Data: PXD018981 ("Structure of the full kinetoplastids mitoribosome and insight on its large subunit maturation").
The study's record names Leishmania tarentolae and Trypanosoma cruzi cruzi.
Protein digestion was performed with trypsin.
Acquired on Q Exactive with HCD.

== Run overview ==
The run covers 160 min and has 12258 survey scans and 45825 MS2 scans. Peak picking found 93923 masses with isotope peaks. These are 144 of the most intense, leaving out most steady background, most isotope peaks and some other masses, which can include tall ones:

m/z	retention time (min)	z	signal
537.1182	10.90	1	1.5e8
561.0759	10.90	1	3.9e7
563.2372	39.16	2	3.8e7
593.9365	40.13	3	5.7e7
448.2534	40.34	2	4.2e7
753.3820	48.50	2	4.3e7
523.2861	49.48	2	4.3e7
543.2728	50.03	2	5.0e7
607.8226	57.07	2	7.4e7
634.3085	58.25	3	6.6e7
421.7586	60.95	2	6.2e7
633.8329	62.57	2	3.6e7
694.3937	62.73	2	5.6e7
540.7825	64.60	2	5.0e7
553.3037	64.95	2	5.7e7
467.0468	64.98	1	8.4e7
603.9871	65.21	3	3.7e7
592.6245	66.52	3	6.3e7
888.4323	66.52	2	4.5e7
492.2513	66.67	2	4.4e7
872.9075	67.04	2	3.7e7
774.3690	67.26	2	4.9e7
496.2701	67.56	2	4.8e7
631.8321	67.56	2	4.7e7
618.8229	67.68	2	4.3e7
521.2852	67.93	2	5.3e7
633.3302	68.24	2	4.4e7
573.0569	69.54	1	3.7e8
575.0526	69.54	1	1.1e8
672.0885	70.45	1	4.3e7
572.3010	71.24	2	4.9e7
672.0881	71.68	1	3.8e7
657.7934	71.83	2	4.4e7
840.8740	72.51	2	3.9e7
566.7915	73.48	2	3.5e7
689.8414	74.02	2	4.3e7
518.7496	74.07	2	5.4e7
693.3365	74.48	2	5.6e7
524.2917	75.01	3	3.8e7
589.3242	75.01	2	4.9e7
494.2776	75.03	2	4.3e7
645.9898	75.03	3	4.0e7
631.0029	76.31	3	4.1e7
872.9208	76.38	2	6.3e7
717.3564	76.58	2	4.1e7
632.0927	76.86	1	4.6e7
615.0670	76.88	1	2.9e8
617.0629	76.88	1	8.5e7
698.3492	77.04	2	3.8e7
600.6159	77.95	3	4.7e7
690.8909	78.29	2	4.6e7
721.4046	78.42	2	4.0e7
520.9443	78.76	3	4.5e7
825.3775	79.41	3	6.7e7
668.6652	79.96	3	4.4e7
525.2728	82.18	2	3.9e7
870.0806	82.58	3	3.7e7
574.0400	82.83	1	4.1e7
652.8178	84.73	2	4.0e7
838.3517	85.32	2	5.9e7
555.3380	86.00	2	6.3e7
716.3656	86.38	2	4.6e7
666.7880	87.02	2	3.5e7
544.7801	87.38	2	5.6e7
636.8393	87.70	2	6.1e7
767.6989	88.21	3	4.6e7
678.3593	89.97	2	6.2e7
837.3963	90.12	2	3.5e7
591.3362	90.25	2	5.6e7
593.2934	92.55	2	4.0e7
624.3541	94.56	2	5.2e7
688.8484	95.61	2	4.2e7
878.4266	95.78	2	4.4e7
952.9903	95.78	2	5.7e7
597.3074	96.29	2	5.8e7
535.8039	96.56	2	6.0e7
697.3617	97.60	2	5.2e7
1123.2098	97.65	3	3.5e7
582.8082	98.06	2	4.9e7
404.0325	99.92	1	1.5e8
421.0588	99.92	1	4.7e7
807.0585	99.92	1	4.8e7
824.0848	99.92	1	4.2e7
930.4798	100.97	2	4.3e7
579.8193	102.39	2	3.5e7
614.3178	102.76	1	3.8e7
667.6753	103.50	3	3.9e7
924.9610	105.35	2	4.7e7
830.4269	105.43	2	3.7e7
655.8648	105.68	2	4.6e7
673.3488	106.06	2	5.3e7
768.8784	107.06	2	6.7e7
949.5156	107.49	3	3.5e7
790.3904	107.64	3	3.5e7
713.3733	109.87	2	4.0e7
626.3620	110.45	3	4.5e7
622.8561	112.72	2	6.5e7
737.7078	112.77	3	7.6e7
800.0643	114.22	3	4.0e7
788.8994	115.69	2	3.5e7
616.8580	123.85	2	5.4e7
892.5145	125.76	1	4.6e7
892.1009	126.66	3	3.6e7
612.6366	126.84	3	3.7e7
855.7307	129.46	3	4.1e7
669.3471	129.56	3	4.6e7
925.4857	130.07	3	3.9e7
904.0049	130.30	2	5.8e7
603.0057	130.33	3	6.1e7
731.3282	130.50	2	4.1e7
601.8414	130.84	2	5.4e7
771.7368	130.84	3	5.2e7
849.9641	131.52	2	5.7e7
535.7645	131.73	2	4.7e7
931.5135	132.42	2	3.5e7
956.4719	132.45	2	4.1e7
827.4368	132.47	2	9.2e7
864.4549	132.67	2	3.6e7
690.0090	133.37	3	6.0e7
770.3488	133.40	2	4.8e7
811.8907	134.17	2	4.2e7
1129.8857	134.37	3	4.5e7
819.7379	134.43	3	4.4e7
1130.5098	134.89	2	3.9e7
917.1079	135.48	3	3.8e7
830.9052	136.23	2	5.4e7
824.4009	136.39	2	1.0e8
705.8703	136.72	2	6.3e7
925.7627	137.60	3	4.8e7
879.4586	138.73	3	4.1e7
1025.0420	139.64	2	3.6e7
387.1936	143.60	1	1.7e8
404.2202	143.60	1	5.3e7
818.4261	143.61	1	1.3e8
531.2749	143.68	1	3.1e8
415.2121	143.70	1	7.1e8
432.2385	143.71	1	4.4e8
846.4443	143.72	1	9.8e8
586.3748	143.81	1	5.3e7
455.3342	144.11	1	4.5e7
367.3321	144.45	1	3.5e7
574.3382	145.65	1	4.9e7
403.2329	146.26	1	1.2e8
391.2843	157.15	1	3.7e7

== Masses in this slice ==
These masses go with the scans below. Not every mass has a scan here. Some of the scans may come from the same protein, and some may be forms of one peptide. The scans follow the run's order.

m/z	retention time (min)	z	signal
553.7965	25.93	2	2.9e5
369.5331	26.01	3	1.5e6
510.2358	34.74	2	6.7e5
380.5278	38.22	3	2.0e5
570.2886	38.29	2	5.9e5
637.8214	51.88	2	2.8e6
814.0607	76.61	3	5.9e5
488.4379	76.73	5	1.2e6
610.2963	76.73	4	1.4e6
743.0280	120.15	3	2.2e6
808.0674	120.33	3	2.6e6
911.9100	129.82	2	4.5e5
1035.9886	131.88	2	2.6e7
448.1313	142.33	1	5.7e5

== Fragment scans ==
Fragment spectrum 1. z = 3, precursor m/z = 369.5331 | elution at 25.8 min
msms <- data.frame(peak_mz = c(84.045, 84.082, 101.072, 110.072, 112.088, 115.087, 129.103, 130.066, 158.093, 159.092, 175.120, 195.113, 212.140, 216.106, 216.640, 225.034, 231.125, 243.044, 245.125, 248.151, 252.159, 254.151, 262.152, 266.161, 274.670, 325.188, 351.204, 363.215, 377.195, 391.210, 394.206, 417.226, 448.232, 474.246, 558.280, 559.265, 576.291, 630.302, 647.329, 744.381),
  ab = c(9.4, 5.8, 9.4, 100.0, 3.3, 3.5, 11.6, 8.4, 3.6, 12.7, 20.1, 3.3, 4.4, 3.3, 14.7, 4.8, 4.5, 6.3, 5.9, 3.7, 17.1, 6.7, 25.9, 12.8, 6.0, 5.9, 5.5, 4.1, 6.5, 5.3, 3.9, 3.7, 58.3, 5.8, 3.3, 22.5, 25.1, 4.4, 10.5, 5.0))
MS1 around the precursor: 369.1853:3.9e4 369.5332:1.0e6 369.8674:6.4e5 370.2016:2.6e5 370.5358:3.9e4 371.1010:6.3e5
Proposed sequence: HKPPAQWSR
How sure: 0.99
Source protein: Large ribosomal subunit protein mL43 (LtaPh_3120200, A0A640KQ43)
Labelled peaks: y1+ +R at 175.120, y2+ +S at 262.152, y3+ +W at 448.232, y4+ +Q at 576.291, y5+ +A at 647.329, y6+ +P at 744.381, b2+ +HK at 266.161, b3+ +P at 363.215, y1-NH3+ at 158.093, y2-NH3+ at 245.125, y3-NH3++ at 216.106, y4-H2O+ at 558.280, y4-NH3+ at 559.265, y5-NH3+ at 630.302, b2-H2O+ at 248.151, internal PP at 195.113, immonium Q-NH3 at 84.045, immonium K-NH3 at 84.082, immonium Q at 101.072, immonium H at 110.072, immonium R-NH3 at 112.088, immonium W at 159.092

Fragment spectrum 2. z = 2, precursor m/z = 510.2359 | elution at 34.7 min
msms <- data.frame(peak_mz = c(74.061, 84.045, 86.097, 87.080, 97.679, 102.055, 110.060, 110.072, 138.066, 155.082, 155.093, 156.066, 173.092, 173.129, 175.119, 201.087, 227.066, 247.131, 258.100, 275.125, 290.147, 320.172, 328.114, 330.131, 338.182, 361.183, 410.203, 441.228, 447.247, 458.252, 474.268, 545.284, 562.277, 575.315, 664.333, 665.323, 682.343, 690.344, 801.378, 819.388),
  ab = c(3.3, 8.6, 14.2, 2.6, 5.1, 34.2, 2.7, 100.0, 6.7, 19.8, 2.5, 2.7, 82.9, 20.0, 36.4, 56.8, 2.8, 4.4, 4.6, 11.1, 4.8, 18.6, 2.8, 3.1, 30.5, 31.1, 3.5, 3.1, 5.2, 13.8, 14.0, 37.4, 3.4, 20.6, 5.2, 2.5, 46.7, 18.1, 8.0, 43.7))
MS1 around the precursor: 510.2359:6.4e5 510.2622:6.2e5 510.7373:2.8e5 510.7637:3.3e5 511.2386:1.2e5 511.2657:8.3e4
Proposed sequence: AEEDTIADR
How sure: 0.99
Source protein: Large ribosomal subunit protein mL43 (LtaPh_3120200, A0A640KQ43)
Labelled peaks: y1+ +R at 175.119, y2+ +D at 290.147, y3+ +A at 361.183, y4+ +I at 474.268, y5+ +T at 575.315, y6+ +D at 690.344, y7+ +E at 819.388, y7++ at 410.203, b2+ +AE at 201.087, b3+ +E at 330.131, y7-H2O+ at 801.378, a2+ at 173.092, immonium T at 74.061, immonium E-H2O at 84.045, immonium L/I at 86.097, immonium E at 102.055
Probable co-eluting peptide: SLHHSPWR [z=2] - b3+ at 338.182, y3+ at 458.252, y4+ at 545.284, b5+ at 562.277, y5+ at 682.343

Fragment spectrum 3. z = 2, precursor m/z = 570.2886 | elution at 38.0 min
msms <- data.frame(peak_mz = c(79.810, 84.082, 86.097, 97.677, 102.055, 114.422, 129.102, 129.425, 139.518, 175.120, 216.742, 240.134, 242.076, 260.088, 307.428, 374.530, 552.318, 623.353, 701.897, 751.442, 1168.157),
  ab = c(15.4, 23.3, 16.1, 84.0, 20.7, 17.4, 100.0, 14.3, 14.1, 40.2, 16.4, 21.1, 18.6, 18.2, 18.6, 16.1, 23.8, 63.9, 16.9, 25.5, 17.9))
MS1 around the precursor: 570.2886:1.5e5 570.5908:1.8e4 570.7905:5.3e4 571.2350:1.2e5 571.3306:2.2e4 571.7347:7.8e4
Proposed sequence: DGSEKAYTIR
How sure: 0.99
Source protein: Large ribosomal subunit protein mL43 (LtaPh_3120200, A0A640KQ43)
Labelled peaks: y1+ +R at 175.120, y4+ +YTI at 552.318, y5+ +A at 623.353, y6+ +K at 751.442, b3+ +DGS at 260.088, b3-H2O+ at 242.076, immonium K-NH3 at 84.082, immonium L/I at 86.097, immonium E at 102.055

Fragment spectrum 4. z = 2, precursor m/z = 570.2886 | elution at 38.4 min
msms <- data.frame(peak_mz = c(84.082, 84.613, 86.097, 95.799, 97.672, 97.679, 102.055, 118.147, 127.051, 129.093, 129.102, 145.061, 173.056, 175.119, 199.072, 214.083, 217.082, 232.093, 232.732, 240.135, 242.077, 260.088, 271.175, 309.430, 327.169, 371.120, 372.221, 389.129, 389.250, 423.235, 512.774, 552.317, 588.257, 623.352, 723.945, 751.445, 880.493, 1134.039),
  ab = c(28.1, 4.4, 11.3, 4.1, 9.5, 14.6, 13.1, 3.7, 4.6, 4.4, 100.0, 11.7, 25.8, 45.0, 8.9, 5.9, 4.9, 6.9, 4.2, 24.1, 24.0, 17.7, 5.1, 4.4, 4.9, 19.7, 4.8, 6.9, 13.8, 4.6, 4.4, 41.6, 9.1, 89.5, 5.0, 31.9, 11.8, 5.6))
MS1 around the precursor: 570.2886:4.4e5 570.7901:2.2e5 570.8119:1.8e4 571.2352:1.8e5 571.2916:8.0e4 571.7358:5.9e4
Same precursor as scan 3 and at about the same time. Recurring here: scan 3's b3+, y1+, y4+, y5+ and y6+.
Proposed sequence: DGSEKAYTIR
How sure: 0.99
Source protein: Large ribosomal subunit protein mL43 (LtaPh_3120200, A0A640KQ43)
Labelled peaks: y1+ +R at 175.119, y3+ +TI at 389.250, y4+ +Y at 552.317, y5+ +A at 623.352, y6+ +K at 751.445, y7+ +E at 880.493, y9++ +GS at 512.774, b2+ +DG at 173.056, b3+ +S at 260.088, b4+ +E at 389.129, b6+ +KA at 588.257, y2-NH3+ at 271.175, y3-NH3+ at 372.221, b3-H2O+ at 242.077, b4-H2O+ at 371.120, a2+ at 145.061, a3+ at 232.093, internal SE-H2O at 199.072, internal SE at 217.082, immonium K-NH3 at 84.082, immonium L/I at 86.097, immonium E at 102.055

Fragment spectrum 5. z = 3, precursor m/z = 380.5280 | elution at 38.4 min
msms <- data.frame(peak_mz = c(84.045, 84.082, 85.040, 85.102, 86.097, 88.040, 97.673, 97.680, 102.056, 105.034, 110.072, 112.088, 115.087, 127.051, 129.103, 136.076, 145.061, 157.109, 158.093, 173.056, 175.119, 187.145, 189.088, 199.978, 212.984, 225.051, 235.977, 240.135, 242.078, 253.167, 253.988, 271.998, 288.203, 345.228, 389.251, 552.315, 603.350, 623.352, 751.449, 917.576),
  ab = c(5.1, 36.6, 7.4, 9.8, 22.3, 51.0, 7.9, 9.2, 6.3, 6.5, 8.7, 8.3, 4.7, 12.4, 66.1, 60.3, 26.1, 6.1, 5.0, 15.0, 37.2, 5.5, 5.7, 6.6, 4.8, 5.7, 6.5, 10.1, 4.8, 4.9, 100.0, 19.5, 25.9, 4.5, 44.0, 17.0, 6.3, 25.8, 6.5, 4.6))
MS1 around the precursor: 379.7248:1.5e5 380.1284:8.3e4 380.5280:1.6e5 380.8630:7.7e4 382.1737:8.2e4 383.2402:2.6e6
The same neutral mass as scan 3, at another charge and at about the same time. Recurring here: scan 3's y1+, y4+, y5+ and y6+.
Proposed sequence: DGSEKAYTIR
How sure: 0.99
Source protein: Large ribosomal subunit protein mL43 (LtaPh_3120200, A0A640KQ43)
Labelled peaks: y1+ +R at 175.119, y2+ +I at 288.203, y3+ +T at 389.251, y4+ +Y at 552.315, y5+ +A at 623.352, y6+ +K at 751.449, b2+ +DG at 173.056, y1-H2O+ at 157.109, y1-NH3+ at 158.093, b3-H2O+ at 242.078, a1+ at 88.040, a2+ at 145.061, immonium E-H2O at 84.045, immonium K-NH3 at 84.082, immonium L/I at 86.097, immonium E at 102.056, immonium R-NH3 at 112.088, immonium Y at 136.076

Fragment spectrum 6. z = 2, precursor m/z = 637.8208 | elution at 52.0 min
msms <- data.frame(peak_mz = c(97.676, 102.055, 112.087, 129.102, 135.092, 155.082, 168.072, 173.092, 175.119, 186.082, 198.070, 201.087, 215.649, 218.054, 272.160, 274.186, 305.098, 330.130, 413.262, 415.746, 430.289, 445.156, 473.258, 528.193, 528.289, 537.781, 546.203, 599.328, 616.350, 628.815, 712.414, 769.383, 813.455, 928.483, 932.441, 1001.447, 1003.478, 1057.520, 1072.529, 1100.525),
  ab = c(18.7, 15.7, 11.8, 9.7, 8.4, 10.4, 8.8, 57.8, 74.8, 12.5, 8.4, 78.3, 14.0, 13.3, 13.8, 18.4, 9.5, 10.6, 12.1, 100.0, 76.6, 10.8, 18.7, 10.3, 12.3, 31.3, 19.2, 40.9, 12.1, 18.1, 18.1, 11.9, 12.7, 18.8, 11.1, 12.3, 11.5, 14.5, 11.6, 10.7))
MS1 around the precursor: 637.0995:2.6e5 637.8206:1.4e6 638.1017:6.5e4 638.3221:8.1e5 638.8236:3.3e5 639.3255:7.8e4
Compared with scan 2, this peptide measures about 255.17 Da heavier. Shared peaks include scan 2's b2+, b3+ and y1+. Moved by the same mass, divided by the ion's charge: that scan's y3+ to 616.350 (y5+ here), y7++ to 537.781 (y9++ here).
Proposed sequence: AEEDTIADRVR
How sure: 0.99
Source protein: Large ribosomal subunit protein mL43 (LtaPh_3120200, A0A640KQ43)
Labelled peaks: y1+ +R at 175.119, y2+ +V at 274.186, y3+ +R at 430.289, y5+ +AD at 616.350, y7++ +TI at 415.746, y8++ +D at 473.258, y9++ +E at 537.781, b2+ +AE at 201.087, b3+ +E at 330.130, b4+ +D at 445.156, b5+ +T at 546.203, b9+ at 1001.447, b10+ +V at 1100.525, y3-NH3+ at 413.262, y4-NH3+ at 528.289, y5-NH3+ at 599.328, y6-NH3+ at 712.414, y7-NH3+ at 813.455, y8-NH3+ at 928.483, y9-NH3+ at 1057.520, b5-H2O+ at 528.193, a2+ at 173.092, a10+ at 1072.529, precursor-H2O++ at 628.815, immonium E at 102.055, immonium R-NH3 at 112.087

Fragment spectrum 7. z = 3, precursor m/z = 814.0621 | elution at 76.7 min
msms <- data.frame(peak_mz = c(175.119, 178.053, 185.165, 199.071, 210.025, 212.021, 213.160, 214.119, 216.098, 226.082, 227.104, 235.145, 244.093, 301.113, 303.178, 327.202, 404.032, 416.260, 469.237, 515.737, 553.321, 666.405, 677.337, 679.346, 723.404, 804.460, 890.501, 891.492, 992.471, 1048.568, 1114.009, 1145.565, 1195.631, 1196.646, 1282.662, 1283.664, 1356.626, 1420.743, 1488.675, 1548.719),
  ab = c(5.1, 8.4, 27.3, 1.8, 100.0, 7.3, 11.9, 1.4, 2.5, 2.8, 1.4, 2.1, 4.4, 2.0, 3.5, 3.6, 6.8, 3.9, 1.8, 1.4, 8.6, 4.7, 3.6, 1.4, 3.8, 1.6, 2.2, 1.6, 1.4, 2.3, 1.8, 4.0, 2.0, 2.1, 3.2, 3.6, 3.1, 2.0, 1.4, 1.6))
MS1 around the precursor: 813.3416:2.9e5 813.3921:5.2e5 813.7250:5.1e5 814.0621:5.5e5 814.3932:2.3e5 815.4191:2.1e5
Proposed sequence: LVNEGNDYNHSFSASHLHLQR via the M+2 peak
How sure: 0.90
Source protein: Large ribosomal subunit protein mL43 (LtaPh_3120200, A0A640KQ43)
Labelled peaks: y1+ +R at 175.119, y2+ +Q at 303.178, y3+ +L at 416.260, y4+ +H at 553.321, y5+ +L at 666.405, y7+ +SH at 890.501, y9+ +SA at 1048.568, y10+ +F at 1195.631, y11+ +S at 1282.662, b2+ +LV at 213.160, b3+ +N at 327.202, a2+ at 185.165, internal NEG at 301.113, y11+ M+1 at 1283.664

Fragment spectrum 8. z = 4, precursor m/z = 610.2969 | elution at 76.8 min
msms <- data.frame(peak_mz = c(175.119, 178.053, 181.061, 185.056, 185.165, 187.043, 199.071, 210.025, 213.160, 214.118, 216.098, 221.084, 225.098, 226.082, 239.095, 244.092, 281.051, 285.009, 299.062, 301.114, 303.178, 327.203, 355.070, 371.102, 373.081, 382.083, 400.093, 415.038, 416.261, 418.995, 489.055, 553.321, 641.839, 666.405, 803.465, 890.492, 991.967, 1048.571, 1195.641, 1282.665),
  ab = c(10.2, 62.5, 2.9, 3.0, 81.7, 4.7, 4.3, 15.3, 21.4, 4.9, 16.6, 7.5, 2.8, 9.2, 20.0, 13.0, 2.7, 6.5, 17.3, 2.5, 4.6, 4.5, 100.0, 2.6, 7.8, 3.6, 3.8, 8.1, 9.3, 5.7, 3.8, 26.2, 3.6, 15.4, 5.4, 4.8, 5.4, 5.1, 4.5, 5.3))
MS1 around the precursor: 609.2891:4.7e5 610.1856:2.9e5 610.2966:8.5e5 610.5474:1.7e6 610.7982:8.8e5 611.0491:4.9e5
Proposed sequence: LVNEGNDYNHSFSASHLHLQR
How sure: 0.99
Source protein: Large ribosomal subunit protein mL43 (LtaPh_3120200, A0A640KQ43)
Labelled peaks: y1+ +R at 175.119, y2+ +Q at 303.178, y3+ +L at 416.261, y4+ +H at 553.321, y5+ +L at 666.405, y6+ +H at 803.465, y7+ +S at 890.492, y9+ +SA at 1048.571, y10+ +F at 1195.641, y11+ +S at 1282.665, y11++ at 641.839, y17++ at 991.967, b2+ +LV at 213.160, b3+ +N at 327.203, a2+ at 185.165, internal NEG at 301.114

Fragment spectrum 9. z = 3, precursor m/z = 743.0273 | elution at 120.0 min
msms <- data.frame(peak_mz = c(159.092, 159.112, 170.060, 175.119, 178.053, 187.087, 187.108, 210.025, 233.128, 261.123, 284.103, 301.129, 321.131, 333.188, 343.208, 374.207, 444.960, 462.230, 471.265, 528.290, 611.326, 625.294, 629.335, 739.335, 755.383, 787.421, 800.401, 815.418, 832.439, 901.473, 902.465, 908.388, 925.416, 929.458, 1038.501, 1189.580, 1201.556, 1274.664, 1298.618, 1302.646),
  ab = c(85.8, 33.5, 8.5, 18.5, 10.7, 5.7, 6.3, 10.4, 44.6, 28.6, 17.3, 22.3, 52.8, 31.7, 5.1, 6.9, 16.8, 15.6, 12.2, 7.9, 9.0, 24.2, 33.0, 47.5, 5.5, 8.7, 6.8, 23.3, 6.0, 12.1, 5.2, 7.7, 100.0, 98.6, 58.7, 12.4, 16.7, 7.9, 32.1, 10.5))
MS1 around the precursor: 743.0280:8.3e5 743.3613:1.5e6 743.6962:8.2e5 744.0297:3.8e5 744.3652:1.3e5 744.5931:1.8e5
Proposed sequence: RSVQGTWNPYLWNYEGTR
How sure: 0.99
Source protein: Large ribosomal subunit protein mL43 (LtaPh_3120200, A0A640KQ43)
Labelled peaks: y1+ +R at 175.119, y3+ +GT at 333.188, y4+ +E at 462.230, y5+ +Y at 625.294, y6+ +N at 739.335, y7+ +W at 925.416, y8+ +L at 1038.501, y9+ +Y at 1201.556, y10+ +P at 1298.618, b3+ +RSV at 343.208, b4+ +Q at 471.265, b5+ +G at 528.290, b6+ +T at 629.335, b7+ +W at 815.418, b8+ +N at 929.458, b10+ +PY at 1189.580, b11+ +L at 1302.646, y7-NH3+ at 908.388, b6-H2O+ at 611.326, a7+ at 787.421, a11+ at 1274.664, internal SV-CO at 159.112, internal SV at 187.108, internal PY-CO at 233.128, internal PY at 261.123, internal WN at 301.129, internal PYL at 374.207, immonium W at 159.092

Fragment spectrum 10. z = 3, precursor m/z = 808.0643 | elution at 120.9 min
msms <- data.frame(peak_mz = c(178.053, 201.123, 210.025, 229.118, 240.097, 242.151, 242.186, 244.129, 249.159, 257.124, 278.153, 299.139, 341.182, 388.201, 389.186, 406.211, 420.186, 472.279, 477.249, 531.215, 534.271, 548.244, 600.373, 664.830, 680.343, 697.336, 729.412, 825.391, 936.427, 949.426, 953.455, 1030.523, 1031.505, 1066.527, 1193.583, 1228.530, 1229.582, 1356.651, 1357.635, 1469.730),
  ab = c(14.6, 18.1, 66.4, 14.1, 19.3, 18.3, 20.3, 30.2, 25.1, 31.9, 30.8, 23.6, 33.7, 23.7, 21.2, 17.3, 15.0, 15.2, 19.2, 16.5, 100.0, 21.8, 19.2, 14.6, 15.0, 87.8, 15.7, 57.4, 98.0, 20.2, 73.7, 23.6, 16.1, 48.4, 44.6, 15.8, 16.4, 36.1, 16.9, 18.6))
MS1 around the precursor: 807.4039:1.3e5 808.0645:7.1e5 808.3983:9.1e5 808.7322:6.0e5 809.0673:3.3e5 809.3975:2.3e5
Proposed sequence: KLTEKEWDYYIQQYGAQMK
How sure: 0.99
Source protein: Large ribosomal subunit protein mL43 (LtaPh_3120200, A0A640KQ43)
Labelled peaks: y2+ +MK at 278.153, y3+ +Q at 406.211, y4+ +A at 477.249, y5+ +G at 534.271, y6+ +Y at 697.336, y7+ +Q at 825.391, y8+ +Q at 953.455, y9+ +I at 1066.527, y10+ +Y at 1229.582, b2+ +KL at 242.186, b4+ +TE at 472.279, b5+ +K at 600.373, b6+ +E at 729.412, b8+ +WD at 1030.523, b9+ +Y at 1193.583, b10+ +Y at 1356.651, b11+ +I at 1469.730, y3-H2O+ at 388.201, y3-NH3+ at 389.186, y8-NH3+ at 936.427, internal IQ at 242.151, internal QQ at 257.124, internal QQY at 420.186

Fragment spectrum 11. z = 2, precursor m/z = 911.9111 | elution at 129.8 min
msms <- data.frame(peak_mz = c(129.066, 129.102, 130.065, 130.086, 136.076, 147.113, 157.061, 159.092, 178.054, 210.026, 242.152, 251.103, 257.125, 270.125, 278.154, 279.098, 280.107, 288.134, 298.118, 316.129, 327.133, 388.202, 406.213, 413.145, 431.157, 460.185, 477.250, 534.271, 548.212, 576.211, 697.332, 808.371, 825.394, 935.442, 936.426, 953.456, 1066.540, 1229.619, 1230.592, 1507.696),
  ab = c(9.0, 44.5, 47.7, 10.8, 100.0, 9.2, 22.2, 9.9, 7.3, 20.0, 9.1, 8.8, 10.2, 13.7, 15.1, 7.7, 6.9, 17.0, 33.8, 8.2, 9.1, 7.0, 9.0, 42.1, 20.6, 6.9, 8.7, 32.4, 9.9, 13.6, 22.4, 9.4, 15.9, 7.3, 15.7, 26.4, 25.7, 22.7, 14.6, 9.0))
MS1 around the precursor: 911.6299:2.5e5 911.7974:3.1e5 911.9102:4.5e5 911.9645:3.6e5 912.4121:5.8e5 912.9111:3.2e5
Relative to scan 10, the neutral mass is about 599.36 Da lighter. Recurring here: that scan's y2+, y3+, y4+, y5+, y6+, y7+, y8+ and y9+. Shifted by that mass: scan 10's b8+ to 431.157 (b3+ here).
Proposed sequence: EWDYYIQQYGAQMK
How sure: 0.99
Source protein: Large ribosomal subunit protein mL43 (LtaPh_3120200, A0A640KQ43)
Labelled peaks: y1+ +K at 147.113, y2+ +M at 278.154, y3+ +Q at 406.213, y4+ +A at 477.250, y5+ +G at 534.271, y6+ +Y at 697.332, y7+ +Q at 825.394, y8+ +Q at 953.456, y9+ +I at 1066.540, y12+ +DYY at 1507.696, b2+ +EW at 316.129, b3+ +D at 431.157, y1-H2O+ at 129.102, y1-NH3+ at 130.086, y3-H2O+ at 388.202, y7-NH3+ at 808.371, y8-NH3+ at 936.426, b2-H2O+ at 298.118, b3-H2O+ at 413.145, b4-H2O+ at 576.211, a2+ at 288.134, internal GA at 129.066, internal IQ at 242.152, internal DY-CO at 251.103, internal QQ at 257.125, internal DY at 279.098, internal YY at 327.133, immonium Y at 136.076, immonium W at 159.092

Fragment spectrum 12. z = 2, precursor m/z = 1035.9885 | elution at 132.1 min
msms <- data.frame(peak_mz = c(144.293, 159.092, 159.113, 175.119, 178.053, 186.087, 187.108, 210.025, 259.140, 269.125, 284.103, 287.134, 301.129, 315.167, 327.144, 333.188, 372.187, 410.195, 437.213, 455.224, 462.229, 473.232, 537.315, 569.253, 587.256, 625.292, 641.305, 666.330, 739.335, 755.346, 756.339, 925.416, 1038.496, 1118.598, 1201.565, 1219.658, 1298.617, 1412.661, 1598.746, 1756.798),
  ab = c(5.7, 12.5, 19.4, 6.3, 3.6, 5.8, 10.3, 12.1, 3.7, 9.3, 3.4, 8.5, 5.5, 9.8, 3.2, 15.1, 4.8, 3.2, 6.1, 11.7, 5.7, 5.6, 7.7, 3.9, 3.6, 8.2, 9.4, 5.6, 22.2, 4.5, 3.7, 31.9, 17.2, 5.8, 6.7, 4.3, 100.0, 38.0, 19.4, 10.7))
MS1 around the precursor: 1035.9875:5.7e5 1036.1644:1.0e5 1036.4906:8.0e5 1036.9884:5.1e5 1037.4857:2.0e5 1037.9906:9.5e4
Compared with scan 9, this peptide measures about 156.10 Da lighter. Shared peaks include scan 9's y3+, y4+, y5+, y6+, y7+, y8+, y9+ and y10+. Moved by the same mass: that scan's b3+ to 187.108 (b2+ here), b4+ to 315.167 (b3+ here), b5+ to 372.187 (b4+ here), b6+ to 473.232 (b5+ here).
Proposed sequence: SVQGTWNPYLWNYEGTR
How sure: 0.99
Source protein: Large ribosomal subunit protein mL43 (LtaPh_3120200, A0A640KQ43)
Labelled peaks: y1+ +R at 175.119, y3+ +GT at 333.188, y4+ +E at 462.229, y5+ +Y at 625.292, y6+ +N at 739.335, y7+ +W at 925.416, y8+ +L at 1038.496, y9+ +Y at 1201.565, y10+ +P at 1298.617, y11+ +N at 1412.661, y12+ +W at 1598.746, y14+ +GT at 1756.798, b2+ +SV at 187.108, b3+ +Q at 315.167, b4+ +G at 372.187, b5+ +T at 473.232, y2-NH3+ at 259.140, b5-H2O+ at 455.224, b6-H2O+ at 641.305, b7-H2O+ at 755.346, b7-NH3+ at 756.339, a2+ at 159.113, internal QG at 186.087, internal QGT-H2O at 269.125, internal QGT at 287.134, internal WN at 301.129, immonium W at 159.092

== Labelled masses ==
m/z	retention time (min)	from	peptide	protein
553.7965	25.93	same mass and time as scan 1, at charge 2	HKPPAQWSR	Large ribosomal subunit protein mL43 (A0A640KQ43)
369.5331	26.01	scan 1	HKPPAQWSR	Large ribosomal subunit protein mL43 (A0A640KQ43)
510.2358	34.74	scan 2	AEEDTIADR	Large ribosomal subunit protein mL43 (A0A640KQ43)
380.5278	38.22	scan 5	DGSEKAYTIR	Large ribosomal subunit protein mL43 (A0A640KQ43)
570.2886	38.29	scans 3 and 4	DGSEKAYTIR	Large ribosomal subunit protein mL43 (A0A640KQ43)
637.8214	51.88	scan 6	AEEDTIADRVR	Large ribosomal subunit protein mL43 (A0A640KQ43)
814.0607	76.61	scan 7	LVNEGNDYNHSFSASHLHLQR via the M+2 peak	Large ribosomal subunit protein mL43 (A0A640KQ43)
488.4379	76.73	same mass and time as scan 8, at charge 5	LVNEGNDYNHSFSASHLHLQR	Large ribosomal subunit protein mL43 (A0A640KQ43)
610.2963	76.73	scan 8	LVNEGNDYNHSFSASHLHLQR	Large ribosomal subunit protein mL43 (A0A640KQ43)
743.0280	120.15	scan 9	RSVQGTWNPYLWNYEGTR	Large ribosomal subunit protein mL43 (A0A640KQ43)
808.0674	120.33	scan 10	KLTEKEWDYYIQQYGAQMK	Large ribosomal subunit protein mL43 (A0A640KQ43)
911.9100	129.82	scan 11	EWDYYIQQYGAQMK	Large ribosomal subunit protein mL43 (A0A640KQ43)
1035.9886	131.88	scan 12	SVQGTWNPYLWNYEGTR	Large ribosomal subunit protein mL43 (A0A640KQ43)
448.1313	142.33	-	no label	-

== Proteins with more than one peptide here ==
- Scans 1, 2, 3, 4, 5, 6, 7, 8, 9, 10, 11 and 12: 9 peptides of Large ribosomal subunit protein mL43 (LtaPh_3120200, A0A640KQ43). These scans cover residues 63-72, 86-124 and 127-165 of its 262 residues.